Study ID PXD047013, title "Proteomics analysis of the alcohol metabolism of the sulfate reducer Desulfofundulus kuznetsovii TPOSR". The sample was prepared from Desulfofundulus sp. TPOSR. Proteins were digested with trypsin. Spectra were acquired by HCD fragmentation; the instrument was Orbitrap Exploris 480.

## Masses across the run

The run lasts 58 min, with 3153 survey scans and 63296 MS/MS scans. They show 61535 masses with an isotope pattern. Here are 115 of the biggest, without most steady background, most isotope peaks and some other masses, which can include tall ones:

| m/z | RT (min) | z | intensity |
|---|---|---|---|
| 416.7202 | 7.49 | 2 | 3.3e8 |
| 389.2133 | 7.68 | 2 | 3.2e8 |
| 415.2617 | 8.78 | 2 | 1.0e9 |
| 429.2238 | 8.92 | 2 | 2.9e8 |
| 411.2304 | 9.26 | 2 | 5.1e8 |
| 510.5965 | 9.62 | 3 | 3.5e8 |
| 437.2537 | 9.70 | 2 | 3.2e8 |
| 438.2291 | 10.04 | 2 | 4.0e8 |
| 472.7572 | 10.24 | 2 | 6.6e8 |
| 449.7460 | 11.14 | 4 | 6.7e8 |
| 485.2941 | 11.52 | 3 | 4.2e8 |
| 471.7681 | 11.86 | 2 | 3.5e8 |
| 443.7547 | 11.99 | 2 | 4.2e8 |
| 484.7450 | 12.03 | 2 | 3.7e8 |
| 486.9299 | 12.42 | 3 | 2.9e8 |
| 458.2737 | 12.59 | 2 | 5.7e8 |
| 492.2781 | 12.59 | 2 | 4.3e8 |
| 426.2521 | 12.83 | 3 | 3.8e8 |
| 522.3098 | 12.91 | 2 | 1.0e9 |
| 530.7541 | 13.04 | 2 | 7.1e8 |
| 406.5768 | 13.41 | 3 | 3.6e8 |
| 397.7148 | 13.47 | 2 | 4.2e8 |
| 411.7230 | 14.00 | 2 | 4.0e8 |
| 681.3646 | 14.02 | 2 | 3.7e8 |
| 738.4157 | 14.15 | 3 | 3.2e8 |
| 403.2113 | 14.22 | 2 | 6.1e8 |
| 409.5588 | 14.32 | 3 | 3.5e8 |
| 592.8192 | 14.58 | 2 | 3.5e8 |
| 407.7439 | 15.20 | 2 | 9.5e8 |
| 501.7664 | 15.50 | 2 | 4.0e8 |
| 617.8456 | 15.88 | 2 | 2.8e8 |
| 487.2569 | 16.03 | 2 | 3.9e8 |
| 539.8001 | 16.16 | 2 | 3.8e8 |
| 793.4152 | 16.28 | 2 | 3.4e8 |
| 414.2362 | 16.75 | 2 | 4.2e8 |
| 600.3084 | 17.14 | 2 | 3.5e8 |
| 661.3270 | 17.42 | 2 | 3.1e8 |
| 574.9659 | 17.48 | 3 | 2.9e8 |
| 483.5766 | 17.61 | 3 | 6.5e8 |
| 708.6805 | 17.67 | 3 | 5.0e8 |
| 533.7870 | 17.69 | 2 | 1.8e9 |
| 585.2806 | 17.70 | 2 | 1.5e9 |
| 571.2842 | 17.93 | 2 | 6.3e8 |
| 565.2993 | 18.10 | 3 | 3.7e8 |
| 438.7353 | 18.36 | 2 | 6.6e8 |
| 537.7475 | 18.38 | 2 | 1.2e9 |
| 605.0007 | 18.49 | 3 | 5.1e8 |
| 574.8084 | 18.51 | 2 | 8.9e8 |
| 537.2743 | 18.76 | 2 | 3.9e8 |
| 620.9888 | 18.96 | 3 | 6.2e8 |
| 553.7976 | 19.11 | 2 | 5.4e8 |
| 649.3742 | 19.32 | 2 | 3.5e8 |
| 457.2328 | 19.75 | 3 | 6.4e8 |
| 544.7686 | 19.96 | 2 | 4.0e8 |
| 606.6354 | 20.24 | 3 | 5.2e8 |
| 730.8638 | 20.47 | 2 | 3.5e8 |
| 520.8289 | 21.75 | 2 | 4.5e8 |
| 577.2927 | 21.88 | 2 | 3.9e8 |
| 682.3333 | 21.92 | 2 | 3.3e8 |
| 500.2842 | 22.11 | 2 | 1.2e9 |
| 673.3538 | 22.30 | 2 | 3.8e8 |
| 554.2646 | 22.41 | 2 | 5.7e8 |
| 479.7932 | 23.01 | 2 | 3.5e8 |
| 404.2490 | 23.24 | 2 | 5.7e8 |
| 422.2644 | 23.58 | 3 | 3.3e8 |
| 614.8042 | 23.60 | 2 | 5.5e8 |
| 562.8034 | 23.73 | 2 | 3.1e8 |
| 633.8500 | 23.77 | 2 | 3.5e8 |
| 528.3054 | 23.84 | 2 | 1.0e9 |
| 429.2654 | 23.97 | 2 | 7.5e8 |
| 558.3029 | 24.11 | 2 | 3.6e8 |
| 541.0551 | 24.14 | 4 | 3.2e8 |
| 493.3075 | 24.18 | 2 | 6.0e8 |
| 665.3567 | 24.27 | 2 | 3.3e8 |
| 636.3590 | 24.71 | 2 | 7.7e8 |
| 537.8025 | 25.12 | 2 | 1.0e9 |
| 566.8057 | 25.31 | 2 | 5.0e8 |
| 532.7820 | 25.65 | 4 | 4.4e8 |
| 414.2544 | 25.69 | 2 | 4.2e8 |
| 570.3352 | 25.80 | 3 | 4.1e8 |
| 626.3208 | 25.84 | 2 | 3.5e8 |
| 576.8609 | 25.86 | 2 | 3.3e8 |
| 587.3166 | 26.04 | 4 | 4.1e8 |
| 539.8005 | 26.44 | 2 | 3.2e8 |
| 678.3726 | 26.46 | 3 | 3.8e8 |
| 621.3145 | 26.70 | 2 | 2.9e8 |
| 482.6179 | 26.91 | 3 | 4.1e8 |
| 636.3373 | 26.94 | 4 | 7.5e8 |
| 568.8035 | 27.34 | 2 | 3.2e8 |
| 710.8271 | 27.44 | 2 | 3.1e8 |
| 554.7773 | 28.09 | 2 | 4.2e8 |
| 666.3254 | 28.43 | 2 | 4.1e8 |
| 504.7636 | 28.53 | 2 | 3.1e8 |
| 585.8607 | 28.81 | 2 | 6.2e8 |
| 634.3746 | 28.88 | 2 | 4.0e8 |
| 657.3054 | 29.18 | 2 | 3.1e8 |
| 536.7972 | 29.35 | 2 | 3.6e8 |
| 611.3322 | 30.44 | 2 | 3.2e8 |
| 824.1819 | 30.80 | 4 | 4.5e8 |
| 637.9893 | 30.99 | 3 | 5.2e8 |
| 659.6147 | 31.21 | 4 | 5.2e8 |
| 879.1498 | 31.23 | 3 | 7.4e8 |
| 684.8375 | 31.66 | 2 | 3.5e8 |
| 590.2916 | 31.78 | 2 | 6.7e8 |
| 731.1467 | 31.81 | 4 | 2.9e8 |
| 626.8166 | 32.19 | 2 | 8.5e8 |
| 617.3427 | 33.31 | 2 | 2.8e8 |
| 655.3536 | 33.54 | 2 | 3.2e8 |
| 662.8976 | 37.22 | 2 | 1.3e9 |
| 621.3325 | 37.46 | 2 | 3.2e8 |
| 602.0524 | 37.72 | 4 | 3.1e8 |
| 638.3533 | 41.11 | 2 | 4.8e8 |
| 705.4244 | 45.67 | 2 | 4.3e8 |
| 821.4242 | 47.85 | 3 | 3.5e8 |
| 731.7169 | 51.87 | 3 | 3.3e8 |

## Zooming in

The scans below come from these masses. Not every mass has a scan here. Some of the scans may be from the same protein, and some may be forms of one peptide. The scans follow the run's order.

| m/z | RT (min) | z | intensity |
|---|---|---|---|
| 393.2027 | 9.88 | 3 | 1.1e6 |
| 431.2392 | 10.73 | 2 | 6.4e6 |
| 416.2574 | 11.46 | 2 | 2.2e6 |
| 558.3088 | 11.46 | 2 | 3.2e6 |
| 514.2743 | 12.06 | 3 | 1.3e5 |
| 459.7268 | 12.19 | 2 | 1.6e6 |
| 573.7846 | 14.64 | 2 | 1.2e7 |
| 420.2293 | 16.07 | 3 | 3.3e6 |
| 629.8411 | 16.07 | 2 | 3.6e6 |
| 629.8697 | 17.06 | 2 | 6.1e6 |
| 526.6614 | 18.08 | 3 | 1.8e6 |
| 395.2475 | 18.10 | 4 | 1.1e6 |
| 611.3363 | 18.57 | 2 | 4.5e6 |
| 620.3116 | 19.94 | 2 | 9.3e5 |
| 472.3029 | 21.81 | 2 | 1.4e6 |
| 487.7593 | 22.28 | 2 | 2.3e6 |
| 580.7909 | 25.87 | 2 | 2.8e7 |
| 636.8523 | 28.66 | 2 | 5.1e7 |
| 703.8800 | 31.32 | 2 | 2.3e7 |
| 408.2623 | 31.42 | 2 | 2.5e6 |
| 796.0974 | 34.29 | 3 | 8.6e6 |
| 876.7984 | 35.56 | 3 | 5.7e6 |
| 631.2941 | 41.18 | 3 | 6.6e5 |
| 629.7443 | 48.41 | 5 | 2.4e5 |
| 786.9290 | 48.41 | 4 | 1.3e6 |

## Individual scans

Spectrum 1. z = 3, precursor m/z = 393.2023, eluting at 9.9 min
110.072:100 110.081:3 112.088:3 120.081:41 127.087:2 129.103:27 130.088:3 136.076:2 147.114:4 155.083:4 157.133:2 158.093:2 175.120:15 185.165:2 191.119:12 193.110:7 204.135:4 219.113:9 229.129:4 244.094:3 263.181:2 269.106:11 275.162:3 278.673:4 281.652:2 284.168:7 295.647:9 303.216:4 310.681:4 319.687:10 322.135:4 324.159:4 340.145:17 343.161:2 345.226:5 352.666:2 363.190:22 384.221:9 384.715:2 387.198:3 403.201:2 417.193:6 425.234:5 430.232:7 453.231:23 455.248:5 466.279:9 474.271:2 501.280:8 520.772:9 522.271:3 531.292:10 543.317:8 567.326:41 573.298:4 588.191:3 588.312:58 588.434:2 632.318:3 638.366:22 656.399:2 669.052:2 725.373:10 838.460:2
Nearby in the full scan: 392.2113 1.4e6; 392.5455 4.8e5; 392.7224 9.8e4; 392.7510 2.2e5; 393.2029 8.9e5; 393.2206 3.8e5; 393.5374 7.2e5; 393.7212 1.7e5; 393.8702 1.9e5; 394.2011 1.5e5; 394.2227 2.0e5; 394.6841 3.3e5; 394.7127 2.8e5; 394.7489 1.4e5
Match: HMAIHGGEVAR (0.99)
From: acetyl-CoA C-acetyltransferase (SAMN02745219_03168, A0A1M6LK81, Desulfofundulus thermosubterraneus)
Peak annotations: 110.072 [imm. H]; 588.312 [y6]; 453.231 [b4]; 363.190 [y7++]; 340.145 [b3]; 175.120 [y1]; 269.106 [b2]; 725.373 [y7]; 531.292 [y5]; 295.647 [b5++]; 520.772 [y10++]; 417.193 [b8++]; 455.248 [y9++]; 425.234 [a4]; 345.226 [y3]; 322.135 [b3-H2O]; 229.129 [y2-NH3]; 324.159 [b6++]; 244.094 [GGE internal]; 112.088 [imm. R-NH3]; 387.198 [p-H2O+++]; 838.460 [y8]; 343.161 [GGEV internal]; 474.271 [y4]; 158.093 [y1-NH3]; 352.666 [b7++]

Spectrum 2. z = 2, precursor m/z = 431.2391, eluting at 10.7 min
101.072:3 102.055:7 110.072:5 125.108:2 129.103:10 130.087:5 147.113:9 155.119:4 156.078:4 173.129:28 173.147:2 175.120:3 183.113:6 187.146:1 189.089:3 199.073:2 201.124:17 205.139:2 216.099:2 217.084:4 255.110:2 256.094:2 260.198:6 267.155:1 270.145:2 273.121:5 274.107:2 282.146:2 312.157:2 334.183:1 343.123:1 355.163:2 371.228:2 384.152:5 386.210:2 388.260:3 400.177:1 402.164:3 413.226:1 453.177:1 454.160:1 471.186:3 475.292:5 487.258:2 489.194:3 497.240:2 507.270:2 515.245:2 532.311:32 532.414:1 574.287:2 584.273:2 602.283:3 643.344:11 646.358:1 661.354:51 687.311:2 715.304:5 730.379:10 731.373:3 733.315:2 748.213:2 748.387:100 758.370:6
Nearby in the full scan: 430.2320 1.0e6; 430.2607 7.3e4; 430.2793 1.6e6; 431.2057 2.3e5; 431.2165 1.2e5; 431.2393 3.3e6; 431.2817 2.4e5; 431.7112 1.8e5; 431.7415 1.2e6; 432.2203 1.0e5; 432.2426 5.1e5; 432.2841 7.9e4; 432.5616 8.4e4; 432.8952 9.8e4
Match: LSEGSQLK (0.99)
From: TIGR00255 family protein (SAMN02745219_00478, A0A1M6BQM2, Desulfofundulus thermosubterraneus)
Peak annotations: 748.387 [y7]; 661.354 [y6]; 532.311 [y5]; 173.129 [a2]; 201.124 [b2]; 643.344 [y6-H2O]; 129.103 [y1-H2O]; 730.379 [y7-H2O]; 147.113 [y1]; 102.055 [imm. E]; 260.198 [y2]; 183.113 [b2-H2O]; 130.087 [y1-NH3]; 475.292 [y4]; 273.121 [GSQ internal]; 217.084 [SE internal]; 189.089 [SE-CO internal]; 602.283 [b6]; 402.164 [EGSQ internal]; 101.072 [imm. Q]; 388.260 [y3]; 255.110 [GSQ-H2O internal]; 312.157 [b3-H2O]; 216.099 [SQ internal]; 199.073 [SE-H2O internal]; 371.228 [y3-NH3]; 574.287 [a6]; 584.273 [b6-H2O]

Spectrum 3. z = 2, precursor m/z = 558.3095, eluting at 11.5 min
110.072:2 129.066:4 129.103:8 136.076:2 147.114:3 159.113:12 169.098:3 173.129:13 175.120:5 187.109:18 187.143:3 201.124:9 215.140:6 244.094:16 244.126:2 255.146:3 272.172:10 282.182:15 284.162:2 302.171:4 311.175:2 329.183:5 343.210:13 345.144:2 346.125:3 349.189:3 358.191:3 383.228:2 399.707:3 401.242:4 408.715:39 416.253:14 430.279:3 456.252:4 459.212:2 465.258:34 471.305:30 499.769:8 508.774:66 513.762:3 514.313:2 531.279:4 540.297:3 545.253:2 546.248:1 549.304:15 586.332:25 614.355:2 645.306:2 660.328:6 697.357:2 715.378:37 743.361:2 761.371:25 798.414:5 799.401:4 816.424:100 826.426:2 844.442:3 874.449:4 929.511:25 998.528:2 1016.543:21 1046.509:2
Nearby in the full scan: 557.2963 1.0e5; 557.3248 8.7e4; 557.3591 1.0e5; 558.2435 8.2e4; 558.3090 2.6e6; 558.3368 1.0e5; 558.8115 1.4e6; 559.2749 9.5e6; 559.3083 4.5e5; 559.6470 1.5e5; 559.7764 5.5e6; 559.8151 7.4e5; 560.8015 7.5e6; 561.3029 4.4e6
Match: VSITEDKVS(-18.01)R (0.90)
From: Anti-sigma factor N-terminus (SAMN02745219_01952, A0A1M6H994, Desulfofundulus thermosubterraneus)
Peak annotations: 816.424 [y7]; 508.774 [y9++]; 408.715 [y7++]; 715.378 [y6]; 465.258 [y8++]; 471.305 [y4]; 929.511 [y8]; 586.332 [y5]; 1016.543 [y9]; 187.109 [b2]; 549.304 [p-H2O++]; 282.182 [b3-H2O]; 173.129 [SI-CO internal]; 343.210 [y3]; 159.113 [a2]; 201.124 [SI internal]; 499.769 [y9-H2O++]; 215.140 [IT internal]; 175.120 [y1]; 798.414 [y7-H2O]; 401.242 [b4]; 799.401 [y7-NH3]; 456.252 [y8-H2O++]; 302.171 [SIT internal]; 346.125 [TED internal]; 358.191 [y6++]; 399.707 [y7-H2O++]; 349.189 [y6-H2O++]; 187.143 [IT-CO internal]; 169.098 [b2-H2O]; 284.162 [SIT-H2O internal]; 998.528 [y9-H2O]; 459.212 [ITED internal]; 645.306 [b6]; 383.228 [b4-H2O]

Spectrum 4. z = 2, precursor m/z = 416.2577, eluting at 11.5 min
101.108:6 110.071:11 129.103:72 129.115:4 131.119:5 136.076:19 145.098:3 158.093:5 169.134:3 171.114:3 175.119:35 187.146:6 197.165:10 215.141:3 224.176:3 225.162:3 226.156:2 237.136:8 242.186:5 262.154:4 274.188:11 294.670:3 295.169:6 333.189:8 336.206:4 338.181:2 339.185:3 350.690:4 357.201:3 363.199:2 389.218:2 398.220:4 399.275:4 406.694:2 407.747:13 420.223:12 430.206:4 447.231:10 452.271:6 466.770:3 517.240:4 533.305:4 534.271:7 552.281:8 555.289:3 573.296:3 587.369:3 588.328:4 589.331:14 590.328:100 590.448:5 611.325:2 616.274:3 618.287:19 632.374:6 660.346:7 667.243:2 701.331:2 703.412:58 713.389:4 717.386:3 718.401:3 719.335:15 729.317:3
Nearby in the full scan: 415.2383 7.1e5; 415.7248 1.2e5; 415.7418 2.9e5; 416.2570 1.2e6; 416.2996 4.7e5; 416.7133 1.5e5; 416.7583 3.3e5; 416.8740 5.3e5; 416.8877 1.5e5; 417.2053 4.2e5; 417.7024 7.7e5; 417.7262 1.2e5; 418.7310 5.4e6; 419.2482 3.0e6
Match: KLGLSTGR (0.95)
From: Anti-sigma factor N-terminus (SAMN02745219_01952, A0A1M6H994, Desulfofundulus thermosubterraneus)
Peak annotations: 590.328 [y6]; 703.412 [y7]; 175.119 [y1]; 407.747 [p-NH3++]; 420.223 [y4]; 333.189 [y3]; 101.108 [a1]; 158.093 [y1-NH3]; 242.186 [b2]; 533.305 [y5]; 129.115 [imm. R]; 573.296 [y6-NH3]; 224.176 [b2-H2O]; 171.114 [LG internal]; 225.162 [b2-NH3]

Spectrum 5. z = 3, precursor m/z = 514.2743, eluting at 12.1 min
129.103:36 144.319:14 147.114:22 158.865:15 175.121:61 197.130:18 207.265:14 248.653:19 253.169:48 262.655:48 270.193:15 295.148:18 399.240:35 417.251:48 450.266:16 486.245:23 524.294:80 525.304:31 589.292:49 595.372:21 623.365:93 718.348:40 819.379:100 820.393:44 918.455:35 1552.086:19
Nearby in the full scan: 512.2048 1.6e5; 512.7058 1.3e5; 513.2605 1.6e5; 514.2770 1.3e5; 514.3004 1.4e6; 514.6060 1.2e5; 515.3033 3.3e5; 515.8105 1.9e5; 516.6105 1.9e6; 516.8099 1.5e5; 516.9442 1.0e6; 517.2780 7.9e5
Match: ARAPQVVTEYHNR (0.90)
From: TIGR00255 family protein (SAMN02745219_00478, A0A1M6BQM2, Desulfofundulus thermosubterraneus)
Peak annotations: 819.379 [y6]; 623.365 [b6]; 524.294 [b5]; 175.121 [y1]; 589.292 [y4]; 262.655 [b5++]; 718.348 [y5]; 918.455 [y7]; 595.372 [a6]; 295.148 [y4++]

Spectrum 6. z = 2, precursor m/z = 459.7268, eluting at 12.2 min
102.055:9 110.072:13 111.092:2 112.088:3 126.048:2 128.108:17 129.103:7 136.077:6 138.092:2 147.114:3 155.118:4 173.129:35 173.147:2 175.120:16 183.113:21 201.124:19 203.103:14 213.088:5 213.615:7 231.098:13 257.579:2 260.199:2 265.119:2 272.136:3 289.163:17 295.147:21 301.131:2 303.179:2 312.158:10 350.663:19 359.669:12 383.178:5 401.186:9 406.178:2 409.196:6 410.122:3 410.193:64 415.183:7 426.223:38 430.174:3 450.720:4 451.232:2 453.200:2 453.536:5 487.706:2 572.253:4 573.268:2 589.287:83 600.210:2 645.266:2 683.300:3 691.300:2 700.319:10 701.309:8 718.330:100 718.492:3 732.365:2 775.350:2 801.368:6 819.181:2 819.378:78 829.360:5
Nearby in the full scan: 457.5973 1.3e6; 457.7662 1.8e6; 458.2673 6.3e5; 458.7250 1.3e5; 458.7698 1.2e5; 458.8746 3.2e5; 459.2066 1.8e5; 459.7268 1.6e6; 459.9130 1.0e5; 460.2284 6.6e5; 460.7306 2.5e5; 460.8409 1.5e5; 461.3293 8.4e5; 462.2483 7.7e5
Compared with scan 5, this peptide measures about 622.36 Da lighter. Shared peaks include that scan's y1, y4, y4++ and y6.
Match: VTEYHNR (0.99)
From: TIGR00255 family protein (SAMN02745219_00478, A0A1M6BQM2, Desulfofundulus thermosubterraneus)
Peak annotations: 718.330 [y5]; 589.287 [y4]; 819.378 [y6]; 410.193 [y6++]; 426.223 [y3]; 173.129 [a2]; 295.147 [y4++]; 183.113 [b2-H2O]; 201.124 [b2]; 350.663 [y5-H2O++]; 289.163 [y2]; 175.120 [y1]; 203.103 [TE-CO internal]; 110.072 [imm. H]; 231.098 [TE internal]; 359.669 [y5++]; 312.158 [b3-H2O]; 700.319 [y5-H2O]; 102.055 [imm. E]; 401.186 [y6-H2O++]; 701.309 [y5-NH3]; 136.077 [imm. Y]; 409.196 [y3-NH3]; 801.368 [y6-H2O]; 213.088 [TE-H2O internal]; 450.720 [p-H2O++]; 430.174 [EYH internal]; 272.136 [y2-NH3]; 112.088 [imm. R-NH3]; 301.131 [YH internal]

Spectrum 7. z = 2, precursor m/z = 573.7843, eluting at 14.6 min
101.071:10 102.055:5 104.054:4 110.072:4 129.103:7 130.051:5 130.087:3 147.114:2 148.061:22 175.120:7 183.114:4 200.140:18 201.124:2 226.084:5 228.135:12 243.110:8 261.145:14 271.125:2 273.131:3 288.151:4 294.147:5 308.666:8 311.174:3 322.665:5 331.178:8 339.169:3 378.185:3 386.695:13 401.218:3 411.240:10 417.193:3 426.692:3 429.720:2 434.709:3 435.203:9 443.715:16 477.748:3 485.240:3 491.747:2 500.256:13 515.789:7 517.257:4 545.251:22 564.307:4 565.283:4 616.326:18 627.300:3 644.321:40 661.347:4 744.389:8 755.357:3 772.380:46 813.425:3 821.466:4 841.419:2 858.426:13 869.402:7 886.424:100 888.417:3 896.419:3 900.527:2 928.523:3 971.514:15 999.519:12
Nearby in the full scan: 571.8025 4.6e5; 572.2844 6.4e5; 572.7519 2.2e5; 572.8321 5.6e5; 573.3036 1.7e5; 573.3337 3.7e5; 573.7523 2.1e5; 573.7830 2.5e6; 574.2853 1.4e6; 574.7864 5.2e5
Match: MREQVQNIE (0.99)
From: TIGR00255 family protein (SAMN02745219_00478, A0A1M6BQM2, Desulfofundulus thermosubterraneus)
Peak annotations: 886.424 [b7]; 772.380 [b6]; 644.321 [b5]; 545.251 [b4]; 148.061 [y1]; 616.326 [a5]; 200.140 [QV-CO internal]; 443.715 [b7++]; 261.145 [y2]; 386.695 [b6++]; 500.256 [b8++]; 858.426 [a7]; 228.135 [QV internal]; 101.071 [imm. Q]; 435.203 [b7-NH3++]; 243.110 [QN internal]; 744.389 [a6]; 869.402 [b7-NH3]; 102.055 [imm. E]; 130.051 [y1-H2O]; 322.665 [b5++]; 104.054 [imm. M]; 517.257 [a4]; 288.151 [b2]; 378.185 [b6-NH3++]; 273.131 [b4++]; 627.300 [b5-NH3]; 417.193 [b3]; 434.709 [b7-H2O++]; 755.357 [b6-NH3]; 485.240 [y4-H2O]; 491.747 [b8-NH3++]; 271.125 [b2-NH3]

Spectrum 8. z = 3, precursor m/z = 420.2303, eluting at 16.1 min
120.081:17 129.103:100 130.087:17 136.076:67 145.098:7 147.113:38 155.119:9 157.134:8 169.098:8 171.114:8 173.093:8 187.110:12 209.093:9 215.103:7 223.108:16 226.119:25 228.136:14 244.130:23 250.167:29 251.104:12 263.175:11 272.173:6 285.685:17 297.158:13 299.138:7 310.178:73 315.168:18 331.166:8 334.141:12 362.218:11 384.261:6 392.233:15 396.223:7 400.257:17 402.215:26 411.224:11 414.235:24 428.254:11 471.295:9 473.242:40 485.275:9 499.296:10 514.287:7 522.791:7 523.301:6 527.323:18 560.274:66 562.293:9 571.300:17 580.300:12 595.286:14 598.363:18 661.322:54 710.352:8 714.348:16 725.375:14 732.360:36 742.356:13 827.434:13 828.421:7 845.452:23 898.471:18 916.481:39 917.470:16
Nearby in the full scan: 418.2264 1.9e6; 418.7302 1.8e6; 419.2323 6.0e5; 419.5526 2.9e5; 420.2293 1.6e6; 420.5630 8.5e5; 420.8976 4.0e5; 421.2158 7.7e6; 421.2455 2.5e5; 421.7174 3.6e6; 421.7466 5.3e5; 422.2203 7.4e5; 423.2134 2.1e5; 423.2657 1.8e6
Match: VDKALATSYYK (0.99)
From: TIGR00255 family protein (SAMN02745219_00478, A0A1M6BQM2, Desulfofundulus thermosubterraneus)
Peak annotations: 129.103 [y1-H2O]; 310.178 [y2]; 136.076 [imm. Y]; 560.274 [y4]; 661.322 [y5]; 473.242 [y3]; 916.481 [y8]; 147.113 [y1]; 732.360 [y6]; 414.235 [b4]; 845.452 [y7]; 244.130 [DK internal]; 315.168 [DKA internal]; 898.471 [y8-H2O]; 527.323 [b5]; 598.363 [b6]; 571.300 [y10-H2O++]; 130.087 [y1-NH3]; 223.108 [SY-CO internal]; 714.348 [y6-H2O]; 827.434 [y7-H2O]; 251.104 [SY internal]; 580.300 [y10++]; 187.110 [a2]; 428.254 [DKAL internal]; 331.166 [y5++]; 173.093 [AT internal]; 828.421 [y7-NH3]; 145.098 [AT-CO internal]; 215.103 [b2]; 396.223 [b4-H2O]; 522.791 [y9++]; 384.261 [KALA internal]

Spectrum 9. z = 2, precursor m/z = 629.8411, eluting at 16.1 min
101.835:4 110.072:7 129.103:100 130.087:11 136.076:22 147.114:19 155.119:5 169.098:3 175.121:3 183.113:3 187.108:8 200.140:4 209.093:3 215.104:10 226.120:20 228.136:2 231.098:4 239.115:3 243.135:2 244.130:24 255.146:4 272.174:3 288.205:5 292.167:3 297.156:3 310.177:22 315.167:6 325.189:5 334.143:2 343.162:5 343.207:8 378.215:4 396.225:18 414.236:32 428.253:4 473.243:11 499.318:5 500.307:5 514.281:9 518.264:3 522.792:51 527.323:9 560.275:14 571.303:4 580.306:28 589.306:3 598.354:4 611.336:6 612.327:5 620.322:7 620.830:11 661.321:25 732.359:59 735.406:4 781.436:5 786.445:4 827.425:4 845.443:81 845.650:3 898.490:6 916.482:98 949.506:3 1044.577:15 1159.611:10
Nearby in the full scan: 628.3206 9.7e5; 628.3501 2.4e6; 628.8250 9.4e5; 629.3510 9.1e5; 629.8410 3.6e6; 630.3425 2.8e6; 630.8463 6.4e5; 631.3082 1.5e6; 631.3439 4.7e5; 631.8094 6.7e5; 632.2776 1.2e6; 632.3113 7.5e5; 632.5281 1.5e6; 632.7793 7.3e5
Same neutral mass as scan 8, in a different charge state and at about the same time. Recurring here: that scan's y3, y4, y5, y6, y7, y8, y9++ and y10++.
Match: VDKALATSYYK (0.99)
From: TIGR00255 family protein (SAMN02745219_00478, A0A1M6BQM2, Desulfofundulus thermosubterraneus)
Peak annotations: 129.103 [y1-H2O]; 916.482 [y8]; 845.443 [y7]; 732.359 [y6]; 522.792 [y9++]; 414.236 [b4]; 580.306 [y10++]; 661.321 [y5]; 244.130 [DK internal]; 136.076 [imm. Y]; 310.177 [y2]; 147.114 [y1]; 396.225 [b4-H2O]; 1044.577 [y9]; 560.275 [y4]; 620.830 [p-H2O++]; 473.243 [y3]; 130.087 [y1-NH3]; 1159.611 [y10]; 215.104 [b2]; 527.323 [b5]; 514.281 [y9-NH3++]; 187.108 [a2]; 315.167 [DKA internal]; 325.189 [b3-H2O]; 598.354 [b6]; 827.425 [y7-H2O]; 786.445 [b8]; 200.140 [KA internal]; 428.253 [DKAL internal]; 571.303 [y10-H2O++]; 949.506 [b9]; 292.167 [y2-H2O]

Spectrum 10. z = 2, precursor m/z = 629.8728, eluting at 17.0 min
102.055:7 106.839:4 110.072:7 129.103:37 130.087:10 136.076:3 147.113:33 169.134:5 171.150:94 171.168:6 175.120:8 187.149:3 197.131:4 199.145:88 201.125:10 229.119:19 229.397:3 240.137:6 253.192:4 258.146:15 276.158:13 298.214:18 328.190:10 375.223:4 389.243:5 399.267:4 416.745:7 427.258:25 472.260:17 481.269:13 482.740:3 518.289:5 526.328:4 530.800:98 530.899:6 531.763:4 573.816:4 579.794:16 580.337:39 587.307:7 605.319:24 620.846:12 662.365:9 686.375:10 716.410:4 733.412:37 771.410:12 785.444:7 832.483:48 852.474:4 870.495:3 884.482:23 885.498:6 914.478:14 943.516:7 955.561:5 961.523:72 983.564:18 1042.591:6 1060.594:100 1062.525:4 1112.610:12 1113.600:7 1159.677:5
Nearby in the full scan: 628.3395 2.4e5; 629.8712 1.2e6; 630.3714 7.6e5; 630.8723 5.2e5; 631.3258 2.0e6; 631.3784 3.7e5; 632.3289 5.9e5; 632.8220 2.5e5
Match: VVVEVKSELEK (0.90)
From: TIGR00255 family protein (SAMN02745219_00478, A0A1M6BQM2, Desulfofundulus thermosubterraneus)
Peak annotations: 1060.594 [y9]; 530.800 [y9++]; 171.150 [a2]; 199.145 [b2]; 961.523 [y8]; 832.483 [y7]; 580.337 [y10++]; 129.103 [y1-H2O]; 733.412 [y6]; 147.113 [y1]; 427.258 [b4]; 605.319 [y5]; 229.119 [VE internal]; 298.214 [b3]; 472.260 [y8-H2O++]; 258.146 [y2-H2O]; 481.269 [y8++]; 276.158 [y2]; 1112.610 [b10]; 130.087 [y1-NH3]; 328.190 [VVE internal]; 201.125 [VE-CO internal]; 416.745 [y7++]; 102.055 [imm. E]; 943.516 [y8-H2O]; 587.307 [y5-H2O]; 1042.591 [y9-H2O]; 518.289 [y4]; 389.243 [y3]; 1159.677 [y10]; 852.474 [b8-H2O]; 526.328 [b5]; 870.495 [b8]

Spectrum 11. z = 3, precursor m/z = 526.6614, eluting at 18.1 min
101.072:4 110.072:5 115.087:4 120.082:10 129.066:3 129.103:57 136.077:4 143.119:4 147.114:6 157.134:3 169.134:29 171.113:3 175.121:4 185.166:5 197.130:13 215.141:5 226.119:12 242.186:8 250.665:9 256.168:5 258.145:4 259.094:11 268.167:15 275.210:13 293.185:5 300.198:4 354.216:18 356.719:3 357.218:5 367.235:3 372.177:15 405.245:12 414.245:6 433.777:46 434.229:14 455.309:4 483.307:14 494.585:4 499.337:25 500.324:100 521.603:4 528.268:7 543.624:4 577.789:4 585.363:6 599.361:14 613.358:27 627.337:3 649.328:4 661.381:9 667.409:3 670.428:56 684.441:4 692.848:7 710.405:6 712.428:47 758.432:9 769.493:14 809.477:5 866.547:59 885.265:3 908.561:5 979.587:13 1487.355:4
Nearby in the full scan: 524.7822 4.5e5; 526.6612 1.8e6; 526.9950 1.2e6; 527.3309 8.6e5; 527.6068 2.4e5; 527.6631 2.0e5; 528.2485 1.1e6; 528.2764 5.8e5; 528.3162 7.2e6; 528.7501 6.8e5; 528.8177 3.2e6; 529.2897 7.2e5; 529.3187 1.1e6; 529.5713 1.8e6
Match: LKEEIVPVAVPQKK (0.99)
From: acetyl-CoA C-acetyltransferase (SAMN02745219_03168, A0A1M6LK81, Desulfofundulus thermosubterraneus)
Peak annotations: 500.324 [y4]; 866.547 [y8]; 129.103 [y1-H2O]; 670.428 [y6]; 712.428 [b6]; 433.777 [y8++]; 169.134 [VP-CO internal]; 613.358 [b5]; 354.216 [PQK internal]; 268.167 [PVA internal]; 372.177 [EEI internal]; 483.307 [y9++]; 769.493 [y7]; 979.587 [b9]; 275.210 [y2]; 197.130 [VP internal]; 226.119 [PQ internal]; 405.245 [b7++]; 259.094 [EE internal]; 250.665 [y4++]; 242.186 [b2]; 147.114 [y1]; 585.363 [a5]; 908.561 [b8]; 809.477 [b7]; 300.198 [y5++]; 143.119 [VA-CO internal]; 101.072 [imm. Q]; 258.145 [KE internal]; 367.235 [VPVA internal]; 356.719 [b6++]; 171.113 [VA internal]

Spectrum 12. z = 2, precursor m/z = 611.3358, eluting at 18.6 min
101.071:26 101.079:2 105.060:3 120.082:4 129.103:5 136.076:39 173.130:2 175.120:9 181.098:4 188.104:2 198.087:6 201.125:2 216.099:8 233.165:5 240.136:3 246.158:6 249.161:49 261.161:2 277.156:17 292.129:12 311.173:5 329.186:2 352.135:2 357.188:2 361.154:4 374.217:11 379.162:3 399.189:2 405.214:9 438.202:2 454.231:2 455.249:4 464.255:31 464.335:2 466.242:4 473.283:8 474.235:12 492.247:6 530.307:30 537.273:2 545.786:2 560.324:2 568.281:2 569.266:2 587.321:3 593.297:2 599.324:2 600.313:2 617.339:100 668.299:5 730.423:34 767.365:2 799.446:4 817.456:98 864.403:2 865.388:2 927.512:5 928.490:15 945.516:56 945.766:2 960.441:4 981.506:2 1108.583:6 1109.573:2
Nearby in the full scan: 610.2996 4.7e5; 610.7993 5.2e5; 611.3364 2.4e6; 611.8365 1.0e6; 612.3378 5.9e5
Match: LYQSISGVQAR (0.99)
From: Cof subfamily of IIB subfamily of haloacid dehalogenase superfamily/HAD-superfamily hydrolase, subfamily IIB (SAMN02745219_00581, A0A1M6C419, Desulfofundulus thermosubterraneus)
Peak annotations: 617.339 [y6]; 817.456 [y8]; 945.516 [y9]; 249.161 [a2]; 136.076 [imm. Y]; 730.423 [y7]; 464.255 [y9-H2O++]; 530.307 [y5]; 101.071 [imm. Q]; 277.156 [b2]; 928.490 [y9-NH3]; 292.129 [YQ internal]; 474.235 [b4-H2O]; 374.217 [y3]; 405.214 [b3]; 175.120 [y1]; 216.099 [QS internal]; 473.283 [y4]; 492.247 [b4]; 198.087 [QS-H2O internal]; 1108.583 [y10]; 246.158 [y2]; 927.512 [y9-H2O]; 311.173 [QSI-H2O internal]; 799.446 [y8-H2O]; 361.154 [YQS-H2O internal]; 379.162 [YQS internal]; 587.321 [b5-H2O]; 600.313 [y6-NH3]; 329.186 [QSI internal]; 201.125 [SI internal]; 357.188 [y3-NH3]; 545.786 [y10-H2O++]; 173.130 [SI-CO internal]; 188.104 [QS-CO internal]; 599.324 [y6-H2O]

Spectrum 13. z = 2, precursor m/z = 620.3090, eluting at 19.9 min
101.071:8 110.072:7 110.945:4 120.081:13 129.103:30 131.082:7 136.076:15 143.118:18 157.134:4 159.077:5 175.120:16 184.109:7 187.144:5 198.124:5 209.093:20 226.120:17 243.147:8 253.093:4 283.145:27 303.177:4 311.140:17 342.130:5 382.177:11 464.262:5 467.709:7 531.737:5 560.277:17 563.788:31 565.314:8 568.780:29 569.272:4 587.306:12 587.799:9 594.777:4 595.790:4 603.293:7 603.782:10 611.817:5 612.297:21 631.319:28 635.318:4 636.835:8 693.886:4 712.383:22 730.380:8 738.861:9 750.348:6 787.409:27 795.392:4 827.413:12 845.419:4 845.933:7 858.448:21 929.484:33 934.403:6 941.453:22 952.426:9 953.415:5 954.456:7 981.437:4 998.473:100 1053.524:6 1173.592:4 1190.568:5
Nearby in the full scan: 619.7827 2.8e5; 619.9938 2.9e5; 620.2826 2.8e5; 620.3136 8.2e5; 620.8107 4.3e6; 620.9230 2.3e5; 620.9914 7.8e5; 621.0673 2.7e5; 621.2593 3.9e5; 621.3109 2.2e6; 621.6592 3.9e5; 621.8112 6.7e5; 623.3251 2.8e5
Match: FYAAGVAGAEGAR (0.90)
From: O-antigen ligase (SAMN02745219_03212, A0A1M6LQ61, Desulfofundulus thermosubterraneus)
Peak annotations: 929.484 [y11]; 631.319 [y7]; 283.145 [a2]; 787.409 [y9]; 712.383 [y8-H2O]; 858.448 [y10]; 311.140 [b2]; 560.277 [y6]; 175.120 [y1]; 136.076 [imm. Y]; 120.081 [imm. F]; 382.177 [b3]; 730.380 [y8]; 303.177 [y3]

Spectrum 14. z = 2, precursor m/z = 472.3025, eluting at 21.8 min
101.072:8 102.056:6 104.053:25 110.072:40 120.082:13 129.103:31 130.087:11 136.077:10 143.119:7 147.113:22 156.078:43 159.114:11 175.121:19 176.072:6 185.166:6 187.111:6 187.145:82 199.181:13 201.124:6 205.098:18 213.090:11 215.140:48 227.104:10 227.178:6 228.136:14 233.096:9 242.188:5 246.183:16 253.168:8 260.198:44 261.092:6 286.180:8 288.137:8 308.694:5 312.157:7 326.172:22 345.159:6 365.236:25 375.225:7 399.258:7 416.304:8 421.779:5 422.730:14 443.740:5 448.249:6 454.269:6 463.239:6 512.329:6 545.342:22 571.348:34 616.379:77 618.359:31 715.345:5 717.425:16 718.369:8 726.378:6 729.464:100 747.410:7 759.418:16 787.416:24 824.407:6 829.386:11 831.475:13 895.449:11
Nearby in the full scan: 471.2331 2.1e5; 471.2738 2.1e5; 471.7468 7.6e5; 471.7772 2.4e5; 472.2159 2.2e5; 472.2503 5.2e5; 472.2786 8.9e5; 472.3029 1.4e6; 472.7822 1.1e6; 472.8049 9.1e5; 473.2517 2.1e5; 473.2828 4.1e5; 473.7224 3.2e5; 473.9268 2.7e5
Match: TLIAEIKR (0.99)
From: Indole-3-glycerol phosphate synthase (trpC, A0A1M6HGS7, Desulfofundulus thermosubterraneus)
Peak annotations: 729.464 [y6]; 187.145 [a2]; 616.379 [y5]; 215.140 [b2]; 365.236 [y6++]; 545.342 [y4]; 175.121 [y1]; 416.304 [y3]; 399.258 [b4]; 102.056 [imm. E]; 308.694 [y5++]; 421.779 [y7++]

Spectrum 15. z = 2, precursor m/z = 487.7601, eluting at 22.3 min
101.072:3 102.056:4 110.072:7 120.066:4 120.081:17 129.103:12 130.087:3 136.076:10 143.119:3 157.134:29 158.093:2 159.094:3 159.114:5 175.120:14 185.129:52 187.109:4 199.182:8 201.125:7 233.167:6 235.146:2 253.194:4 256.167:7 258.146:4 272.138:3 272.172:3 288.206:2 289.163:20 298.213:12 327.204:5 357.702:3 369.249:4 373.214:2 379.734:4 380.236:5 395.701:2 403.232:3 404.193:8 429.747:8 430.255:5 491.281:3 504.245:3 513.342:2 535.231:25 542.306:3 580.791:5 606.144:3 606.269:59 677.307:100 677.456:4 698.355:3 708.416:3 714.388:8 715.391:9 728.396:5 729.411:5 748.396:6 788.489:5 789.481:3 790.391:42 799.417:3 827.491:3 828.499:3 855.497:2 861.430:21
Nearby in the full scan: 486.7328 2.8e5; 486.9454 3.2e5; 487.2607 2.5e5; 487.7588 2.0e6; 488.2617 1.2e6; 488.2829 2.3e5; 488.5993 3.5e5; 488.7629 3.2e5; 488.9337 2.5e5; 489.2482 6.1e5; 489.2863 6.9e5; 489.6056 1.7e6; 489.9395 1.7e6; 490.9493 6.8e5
Match: LAIAAMDGGR (0.99)
From: acetyl-CoA C-acetyltransferase (SAMN02745219_03168, A0A1M6LK81, Desulfofundulus thermosubterraneus)
Peak annotations: 677.307 [y7]; 606.269 [y6]; 185.129 [b2]; 790.391 [y8]; 157.134 [a2]; 535.231 [y5]; 861.430 [y9]; 289.163 [y3]; 175.120 [y1]; 298.213 [b3]; 404.193 [y4]; 256.167 [AIA internal]; 327.204 [AIAA internal]; 369.249 [b4]; 272.138 [y3-NH3]; 158.093 [y1-NH3]; 395.701 [y8++]

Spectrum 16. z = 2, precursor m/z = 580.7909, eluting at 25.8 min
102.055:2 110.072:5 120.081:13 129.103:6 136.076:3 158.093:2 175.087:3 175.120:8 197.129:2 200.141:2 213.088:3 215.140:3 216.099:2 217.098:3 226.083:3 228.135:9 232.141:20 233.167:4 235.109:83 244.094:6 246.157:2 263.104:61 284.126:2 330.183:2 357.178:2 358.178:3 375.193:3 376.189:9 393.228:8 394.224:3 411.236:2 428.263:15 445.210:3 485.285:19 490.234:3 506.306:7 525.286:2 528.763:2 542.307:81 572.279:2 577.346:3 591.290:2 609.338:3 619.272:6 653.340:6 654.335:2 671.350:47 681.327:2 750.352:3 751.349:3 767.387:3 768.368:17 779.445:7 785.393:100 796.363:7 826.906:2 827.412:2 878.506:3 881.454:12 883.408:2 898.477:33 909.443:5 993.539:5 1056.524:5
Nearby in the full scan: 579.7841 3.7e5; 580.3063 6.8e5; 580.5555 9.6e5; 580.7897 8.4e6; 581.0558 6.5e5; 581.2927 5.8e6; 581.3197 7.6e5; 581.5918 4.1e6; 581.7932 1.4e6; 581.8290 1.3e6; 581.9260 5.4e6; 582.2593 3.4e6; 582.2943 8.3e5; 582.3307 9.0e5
Match: DFLNEGGPVGR (0.99)
From: TIGR00255 family protein (SAMN02745219_00478, A0A1M6BQM2, Desulfofundulus thermosubterraneus)
Peak annotations: 785.393 [y8]; 235.109 [a2]; 542.307 [y6]; 263.104 [b2]; 671.350 [y7]; 898.477 [y9]; 232.141 [y2]; 485.285 [y5]; 768.368 [y8-NH3]; 428.263 [y4]; 120.081 [imm. F]; 881.454 [y9-NH3]; 376.189 [b3]; 228.135 [LN internal]; 175.120 [y1]; 244.094 [NE internal]; 653.340 [y7-H2O]; 619.272 [b5]; 767.387 [y8-H2O]; 226.083 [NE-H2O internal]; 490.234 [b4]; 358.178 [b3-H2O]; 357.178 [LNE internal]; 102.055 [imm. E]; 525.286 [y6-NH3]; 200.141 [LN-CO internal]; 216.099 [NE-CO internal]; 197.129 [PV internal]; 411.236 [y4-NH3]; 158.093 [y1-NH3]; 572.279 [p-NH3++]
Probable co-eluting peptide: APDVGLATVYR [z=2] - 284.126 [b3]; 609.338 [y5]; 779.445 [y7]; 993.539 [y9]

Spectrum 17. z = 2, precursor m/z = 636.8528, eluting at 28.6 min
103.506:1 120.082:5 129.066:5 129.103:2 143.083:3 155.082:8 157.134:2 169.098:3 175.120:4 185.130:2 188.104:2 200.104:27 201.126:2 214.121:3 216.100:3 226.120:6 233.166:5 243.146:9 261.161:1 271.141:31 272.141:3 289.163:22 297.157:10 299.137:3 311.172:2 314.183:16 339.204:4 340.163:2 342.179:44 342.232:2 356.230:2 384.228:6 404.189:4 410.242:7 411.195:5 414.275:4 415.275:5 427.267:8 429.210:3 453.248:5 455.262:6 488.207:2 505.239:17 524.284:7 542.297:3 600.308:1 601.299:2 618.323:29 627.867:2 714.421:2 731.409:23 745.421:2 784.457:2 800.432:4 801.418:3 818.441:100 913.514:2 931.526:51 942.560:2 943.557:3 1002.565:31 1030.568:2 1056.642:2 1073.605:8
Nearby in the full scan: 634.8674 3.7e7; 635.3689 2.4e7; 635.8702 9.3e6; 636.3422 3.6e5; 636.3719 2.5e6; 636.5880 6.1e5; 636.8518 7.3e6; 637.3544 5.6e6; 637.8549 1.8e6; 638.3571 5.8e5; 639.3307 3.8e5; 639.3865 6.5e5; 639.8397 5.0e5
Match: AGAAAISILTDNR (0.99)
From: Indole-3-glycerol phosphate synthase (trpC, A0A1M6HGS7, Desulfofundulus thermosubterraneus)
Peak annotations: 818.441 [y7]; 931.526 [y8]; 342.179 [b5]; 1002.565 [y9]; 271.141 [b4]; 618.323 [y5]; 200.104 [b3]; 731.409 [y6]; 289.163 [y2]; 505.239 [y4]; 314.183 [a5]; 243.146 [a4]; 427.267 [a6]; 1073.605 [y10]; 524.284 [b7-H2O]; 455.262 [b6]; 129.066 [b2]; 175.120 [y1]; 404.189 [y3]; 800.432 [y7-H2O]; 542.297 [b7]; 143.083 [AA internal]; 214.121 [AAA internal]; 801.418 [y7-NH3]; 913.514 [y8-H2O]; 185.130 [AI internal]; 201.126 [IS internal]; 488.207 [y4-NH3]; 157.134 [AI-CO internal]; 601.299 [y5-NH3]; 600.308 [y5-H2O]

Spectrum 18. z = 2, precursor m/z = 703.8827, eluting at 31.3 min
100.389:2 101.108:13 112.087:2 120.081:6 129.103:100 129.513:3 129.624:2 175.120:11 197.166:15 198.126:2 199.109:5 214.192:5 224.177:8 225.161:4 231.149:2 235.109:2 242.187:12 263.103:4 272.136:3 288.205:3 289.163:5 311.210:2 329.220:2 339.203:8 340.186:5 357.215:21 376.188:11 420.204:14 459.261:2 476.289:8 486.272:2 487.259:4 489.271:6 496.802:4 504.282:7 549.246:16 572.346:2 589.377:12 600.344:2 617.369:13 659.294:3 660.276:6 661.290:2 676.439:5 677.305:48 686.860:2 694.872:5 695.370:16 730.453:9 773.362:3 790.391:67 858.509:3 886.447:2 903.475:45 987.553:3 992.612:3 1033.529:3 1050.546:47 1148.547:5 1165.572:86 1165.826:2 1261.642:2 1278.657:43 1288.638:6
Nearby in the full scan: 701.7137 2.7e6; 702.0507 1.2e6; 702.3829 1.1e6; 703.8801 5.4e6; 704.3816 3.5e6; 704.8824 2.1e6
Match: KLDFLIQEMNR (0.99)
From: TIGR00255 family protein (SAMN02745219_00478, A0A1M6BQM2, Desulfofundulus thermosubterraneus)
Peak annotations: 1165.572 [y9]; 790.391 [y6]; 677.305 [y5]; 1050.546 [y8]; 903.475 [y7]; 1278.657 [y10]; 357.215 [b3]; 695.370 [p-NH3++]; 549.246 [y4]; 420.204 [y3]; 617.369 [b5]; 101.108 [a1]; 589.377 [a5]; 242.187 [b2]; 376.188 [LDF internal]; 175.120 [y1]; 730.453 [b6]; 476.289 [a4]; 224.177 [b2-H2O]; 339.203 [b3-H2O]; 504.282 [b4]; 120.081 [imm. F]; 660.276 [y5-NH3]; 489.271 [LDFL internal]; 214.192 [a2]; 340.186 [b3-NH3]; 1148.547 [y9-NH3]; 694.872 [p-H2O++]; 289.163 [y2]; 225.161 [b2-NH3]; 263.103 [DF internal]; 487.259 [b4-NH3]; 272.136 [y2-NH3]; 659.294 [y5-H2O]; 773.362 [y6-NH3]; 987.553 [b8]; 858.509 [b7]; 329.220 [a3]; 486.272 [b4-H2O]; 600.344 [b5-NH3]; 886.447 [y7-NH3]; 235.109 [DF-CO internal]; 112.087 [imm. R-NH3]

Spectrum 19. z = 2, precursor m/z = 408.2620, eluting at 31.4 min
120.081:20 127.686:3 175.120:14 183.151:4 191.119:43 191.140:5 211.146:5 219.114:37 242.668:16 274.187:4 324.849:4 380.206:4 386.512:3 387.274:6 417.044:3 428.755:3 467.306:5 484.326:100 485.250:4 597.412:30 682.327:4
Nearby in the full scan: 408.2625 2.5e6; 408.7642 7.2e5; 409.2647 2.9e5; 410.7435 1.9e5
Match: AFLPLVR (0.99)
From: Indole-3-glycerol phosphate synthase (trpC, A0A1M6HGS7, Desulfofundulus thermosubterraneus)
Peak annotations: 484.326 [y4]; 191.119 [a2]; 219.114 [b2]; 597.412 [y5]; 120.081 [imm. F]; 242.668 [y4++]; 175.120 [y1]; 387.274 [y3]; 211.146 [LP internal]; 274.187 [y2]; 183.151 [LP-CO internal]

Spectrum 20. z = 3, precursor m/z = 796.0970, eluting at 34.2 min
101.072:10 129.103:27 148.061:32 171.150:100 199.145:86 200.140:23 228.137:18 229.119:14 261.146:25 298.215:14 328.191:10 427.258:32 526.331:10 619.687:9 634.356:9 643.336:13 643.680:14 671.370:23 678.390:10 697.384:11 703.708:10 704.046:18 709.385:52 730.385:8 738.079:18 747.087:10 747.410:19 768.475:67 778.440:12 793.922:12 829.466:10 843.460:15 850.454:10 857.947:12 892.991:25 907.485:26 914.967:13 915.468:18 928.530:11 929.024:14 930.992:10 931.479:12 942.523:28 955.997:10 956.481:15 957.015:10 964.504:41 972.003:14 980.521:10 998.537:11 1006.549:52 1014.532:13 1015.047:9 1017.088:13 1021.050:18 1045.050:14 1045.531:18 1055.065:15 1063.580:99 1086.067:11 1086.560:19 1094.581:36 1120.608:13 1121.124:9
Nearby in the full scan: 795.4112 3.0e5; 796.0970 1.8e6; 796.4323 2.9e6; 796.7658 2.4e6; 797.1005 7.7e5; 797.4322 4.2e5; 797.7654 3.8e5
Against scan 10, this peptide measures about 1127.54 Da heavier. Recurring here: scan 10's b2, b3, b4 and b5. Moved by the same mass, divided by the ion's charge: scan 10's y7++ to 980.521 (y16++ here), y8++ to 1045.050 (y17++ here), y9++ to 1094.581 (y18++ here).
Match: VVVEVKSELEKMREQVQNIE (0.99)
From: TIGR00255 family protein (SAMN02745219_00478, A0A1M6BQM2, Desulfofundulus thermosubterraneus)
Peak annotations: 171.150 [a2]; 1063.580 [b18++]; 199.145 [b2]; 1006.549 [b17++]; 1094.581 [y18++]; 427.258 [b4]; 148.061 [y1]; 942.523 [b16++]; 261.146 [y2]; 892.991 [b15++]; 200.140 [QV-CO internal]; 1086.560 [y18-NH3++ iso1]; 228.137 [QV internal]; 1055.065 [b18-NH3++]; 298.215 [b3]; 972.003 [y16-NH3++]; 1045.050 [y17++]; 229.119 [VE internal]; 857.947 [y14-H2O++]; 1086.067 [y18-NH3++]; 930.992 [y15++]; 328.191 [VVE internal]; 980.521 [y16++]; 101.072 [imm. Q]; 526.331 [b5]; 730.385 [y6]

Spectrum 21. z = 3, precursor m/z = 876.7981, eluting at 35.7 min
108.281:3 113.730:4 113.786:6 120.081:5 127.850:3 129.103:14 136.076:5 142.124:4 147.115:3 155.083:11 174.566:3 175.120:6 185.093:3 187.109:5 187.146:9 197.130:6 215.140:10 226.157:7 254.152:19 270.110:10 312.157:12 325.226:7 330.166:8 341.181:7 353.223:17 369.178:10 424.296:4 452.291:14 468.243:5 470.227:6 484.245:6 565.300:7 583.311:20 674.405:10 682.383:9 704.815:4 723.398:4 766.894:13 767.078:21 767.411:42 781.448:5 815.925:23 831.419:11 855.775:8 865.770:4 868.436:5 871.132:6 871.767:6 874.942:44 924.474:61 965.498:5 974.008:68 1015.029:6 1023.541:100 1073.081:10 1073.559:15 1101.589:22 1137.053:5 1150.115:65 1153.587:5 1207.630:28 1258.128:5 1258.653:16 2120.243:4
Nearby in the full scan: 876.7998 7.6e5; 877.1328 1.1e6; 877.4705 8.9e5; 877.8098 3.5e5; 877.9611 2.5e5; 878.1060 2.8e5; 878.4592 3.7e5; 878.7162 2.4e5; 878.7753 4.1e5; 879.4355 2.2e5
Match: ITDPGVVVVSESGINSREDMLALAR (0.99)
From: Indole-3-glycerol phosphate synthase (trpC, A0A1M6HGS7, Desulfofundulus thermosubterraneus)
Peak annotations: 1023.541 [y19++]; 974.008 [y18++]; 1150.115 [y22++]; 924.474 [y17++]; 874.942 [y16++]; 767.411 [y22+++ iso1]; 1207.630 [y23++]; 1101.589 [y21++]; 767.078 [y22+++]; 583.311 [b6]; 254.152 [PGV internal]; 353.223 [PGVV internal]; 452.291 [PGVVV internal]; 766.894 [y14++]; 312.157 [b3-H2O]; 155.083 [PG internal]; 831.419 [y15++]; 215.140 [b2]; 369.178 [DPGV internal]; 270.110 [DPG internal]; 674.405 [y6]; 1073.081 [y20++]; 682.383 [b7]; 187.146 [a2]; 330.166 [b3]; 565.300 [b6-H2O]; 871.132 [p-NH3+++]; 484.245 [b5]; 175.120 [y1]; 1015.029 [y19-NH3++]; 197.130 [b2-H2O]; 781.448 [b8]; 187.109 [VS internal]; 965.498 [y18-NH3++]

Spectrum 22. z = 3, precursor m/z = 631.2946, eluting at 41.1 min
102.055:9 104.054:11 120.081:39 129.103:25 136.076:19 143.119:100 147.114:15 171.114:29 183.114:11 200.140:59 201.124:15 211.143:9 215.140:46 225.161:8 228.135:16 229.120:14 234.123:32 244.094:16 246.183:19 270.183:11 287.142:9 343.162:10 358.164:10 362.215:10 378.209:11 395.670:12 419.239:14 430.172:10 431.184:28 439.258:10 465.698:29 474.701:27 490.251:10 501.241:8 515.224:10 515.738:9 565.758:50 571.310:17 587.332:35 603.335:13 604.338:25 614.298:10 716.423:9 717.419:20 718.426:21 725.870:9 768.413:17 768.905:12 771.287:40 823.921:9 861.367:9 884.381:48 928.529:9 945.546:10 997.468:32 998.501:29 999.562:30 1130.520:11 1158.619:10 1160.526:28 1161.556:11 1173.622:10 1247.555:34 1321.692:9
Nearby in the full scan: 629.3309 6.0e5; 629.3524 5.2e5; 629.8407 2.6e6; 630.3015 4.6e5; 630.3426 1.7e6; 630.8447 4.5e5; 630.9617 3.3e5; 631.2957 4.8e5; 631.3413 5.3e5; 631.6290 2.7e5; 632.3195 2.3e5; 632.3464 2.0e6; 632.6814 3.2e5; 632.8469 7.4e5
Match: not identified

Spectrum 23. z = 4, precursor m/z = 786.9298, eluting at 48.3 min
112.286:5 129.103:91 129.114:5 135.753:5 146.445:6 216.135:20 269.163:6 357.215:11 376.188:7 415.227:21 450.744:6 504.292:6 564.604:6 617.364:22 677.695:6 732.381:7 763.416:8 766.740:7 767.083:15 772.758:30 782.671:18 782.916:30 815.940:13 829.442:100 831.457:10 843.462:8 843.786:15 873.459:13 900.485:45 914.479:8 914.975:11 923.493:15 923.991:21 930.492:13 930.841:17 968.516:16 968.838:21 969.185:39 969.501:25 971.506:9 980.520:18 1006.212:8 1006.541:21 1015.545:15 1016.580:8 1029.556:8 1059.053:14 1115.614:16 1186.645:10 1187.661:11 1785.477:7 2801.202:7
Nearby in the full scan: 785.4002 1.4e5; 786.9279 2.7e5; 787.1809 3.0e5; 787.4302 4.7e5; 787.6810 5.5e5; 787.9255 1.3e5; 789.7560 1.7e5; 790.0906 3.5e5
Relative to scan 18, the neutral mass is about 1737.94 Da heavier. Recurring here: scan 18's b3, b4 and b5.
Match: KLDFLIQEMNREINTIASKAPDLEISR (0.90)
From: TIGR00255 family protein (SAMN02745219_00478, A0A1M6BQM2, Desulfofundulus thermosubterraneus)
Peak annotations: 829.442 [y7]; 900.485 [y8]; 782.916 [p-NH3++++ iso1]; 772.758 [b20+++]; 617.364 [b5]; 415.227 [y7++]; 923.991 [b15++ iso1]; 1006.541 [b17-H2O++]; 216.135 [SK internal]; 782.671 [p-NH3++++]; 968.516 [y25+++]; 1115.614 [y10]; 923.493 [b15++]; 1015.545 [b17++]; 1059.053 [b18++]; 815.940 [b13++]; 914.975 [b15-NH3++]; 357.215 [b3]; 1186.645 [y11]; 971.506 [b16-NH3++]; 843.462 [b22+++]; 914.479 [b15-H2O++]; 1006.212 [y26+++]; 376.188 [LDF internal]; 732.381 [y6]; 450.744 [y8++]; 504.292 [b4]; 129.114 [imm. R]

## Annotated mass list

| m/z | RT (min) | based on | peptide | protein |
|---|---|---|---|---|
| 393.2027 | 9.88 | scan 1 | HMAIHGGEVAR | acetyl-CoA C-acetyltransferase (A0A1M6LK81) |
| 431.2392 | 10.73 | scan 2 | LSEGSQLK | TIGR00255 family protein (A0A1M6BQM2) |
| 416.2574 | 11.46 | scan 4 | KLGLSTGR | Anti-sigma factor N-terminus (A0A1M6H994) |
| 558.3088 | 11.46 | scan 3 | VSITEDKVS(-18.01)R | Anti-sigma factor N-terminus (A0A1M6H994) |
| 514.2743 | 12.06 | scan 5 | ARAPQVVTEYHNR | TIGR00255 family protein (A0A1M6BQM2) |
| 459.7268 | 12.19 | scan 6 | VTEYHNR | TIGR00255 family protein (A0A1M6BQM2) |
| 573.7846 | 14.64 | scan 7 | MREQVQNIE | TIGR00255 family protein (A0A1M6BQM2) |
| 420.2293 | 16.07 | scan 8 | VDKALATSYYK | TIGR00255 family protein (A0A1M6BQM2) |
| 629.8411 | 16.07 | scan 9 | VDKALATSYYK | TIGR00255 family protein (A0A1M6BQM2) |
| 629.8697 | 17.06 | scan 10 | VVVEVKSELEK | TIGR00255 family protein (A0A1M6BQM2) |
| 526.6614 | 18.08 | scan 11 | LKEEIVPVAVPQKK | acetyl-CoA C-acetyltransferase (A0A1M6LK81) |
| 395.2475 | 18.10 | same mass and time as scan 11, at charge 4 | LKEEIVPVAVPQKK | acetyl-CoA C-acetyltransferase (A0A1M6LK81) |
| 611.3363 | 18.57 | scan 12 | LYQSISGVQAR | Cof subfamily of IIB subfamily of haloacid dehalogenase superfamily/HAD-superfamily hydrolase, subfamily IIB (A0A1M6C419) |
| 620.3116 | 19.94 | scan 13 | FYAAGVAGAEGAR | O-antigen ligase (A0A1M6LQ61) |
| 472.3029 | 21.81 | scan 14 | TLIAEIKR | trpC |
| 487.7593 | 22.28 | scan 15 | LAIAAMDGGR | acetyl-CoA C-acetyltransferase (A0A1M6LK81) |
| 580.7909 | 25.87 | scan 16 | DFLNEGGPVGR | TIGR00255 family protein (A0A1M6BQM2) |
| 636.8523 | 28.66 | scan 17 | AGAAAISILTDNR | trpC |
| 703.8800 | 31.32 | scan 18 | KLDFLIQEMNR | TIGR00255 family protein (A0A1M6BQM2) |
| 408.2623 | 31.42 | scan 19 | AFLPLVR | trpC |
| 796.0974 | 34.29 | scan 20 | VVVEVKSELEKMREQVQNIE | TIGR00255 family protein (A0A1M6BQM2) |
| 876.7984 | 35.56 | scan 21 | ITDPGVVVVSESGINSREDMLALAR | trpC |
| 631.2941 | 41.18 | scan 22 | unknown | - |
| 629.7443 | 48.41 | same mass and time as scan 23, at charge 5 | KLDFLIQEMNREINTIASKAPDLEISR | TIGR00255 family protein (A0A1M6BQM2) |
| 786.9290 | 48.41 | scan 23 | KLDFLIQEMNREINTIASKAPDLEISR | TIGR00255 family protein (A0A1M6BQM2) |

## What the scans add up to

- Scans 1, 11 and 15: 3 peptides of acetyl-CoA C-acetyltransferase (SAMN02745219_03168, A0A1M6LK81, Desulfofundulus thermosubterraneus). These scans cover residues 155-165 and 184-207 of its 282 residues.
- Scans 2, 5, 6, 7, 8, 9, 10, 16, 18, 20 and 23: 10 peptides of TIGR00255 family protein (SAMN02745219_00478, A0A1M6BQM2, Desulfofundulus thermosubterraneus). These scans cover residues 80-90, 149-156, 175-187 and 235-292 of its 292 residues.
- Scans 3 and 4: 2 peptides of Anti-sigma factor N-terminus (SAMN02745219_01952, A0A1M6H994, Desulfofundulus thermosubterraneus). These scans cover residues 198-205 and 284-293 of its 415 residues.
- Scans 14, 17, 19 and 21: 4 peptides of Indole-3-glycerol phosphate synthase (trpC, A0A1M6HGS7, Desulfofundulus thermosubterraneus). These scans cover residues 50-57, 81-93, 100-106 and 207-231 of its 264 residues.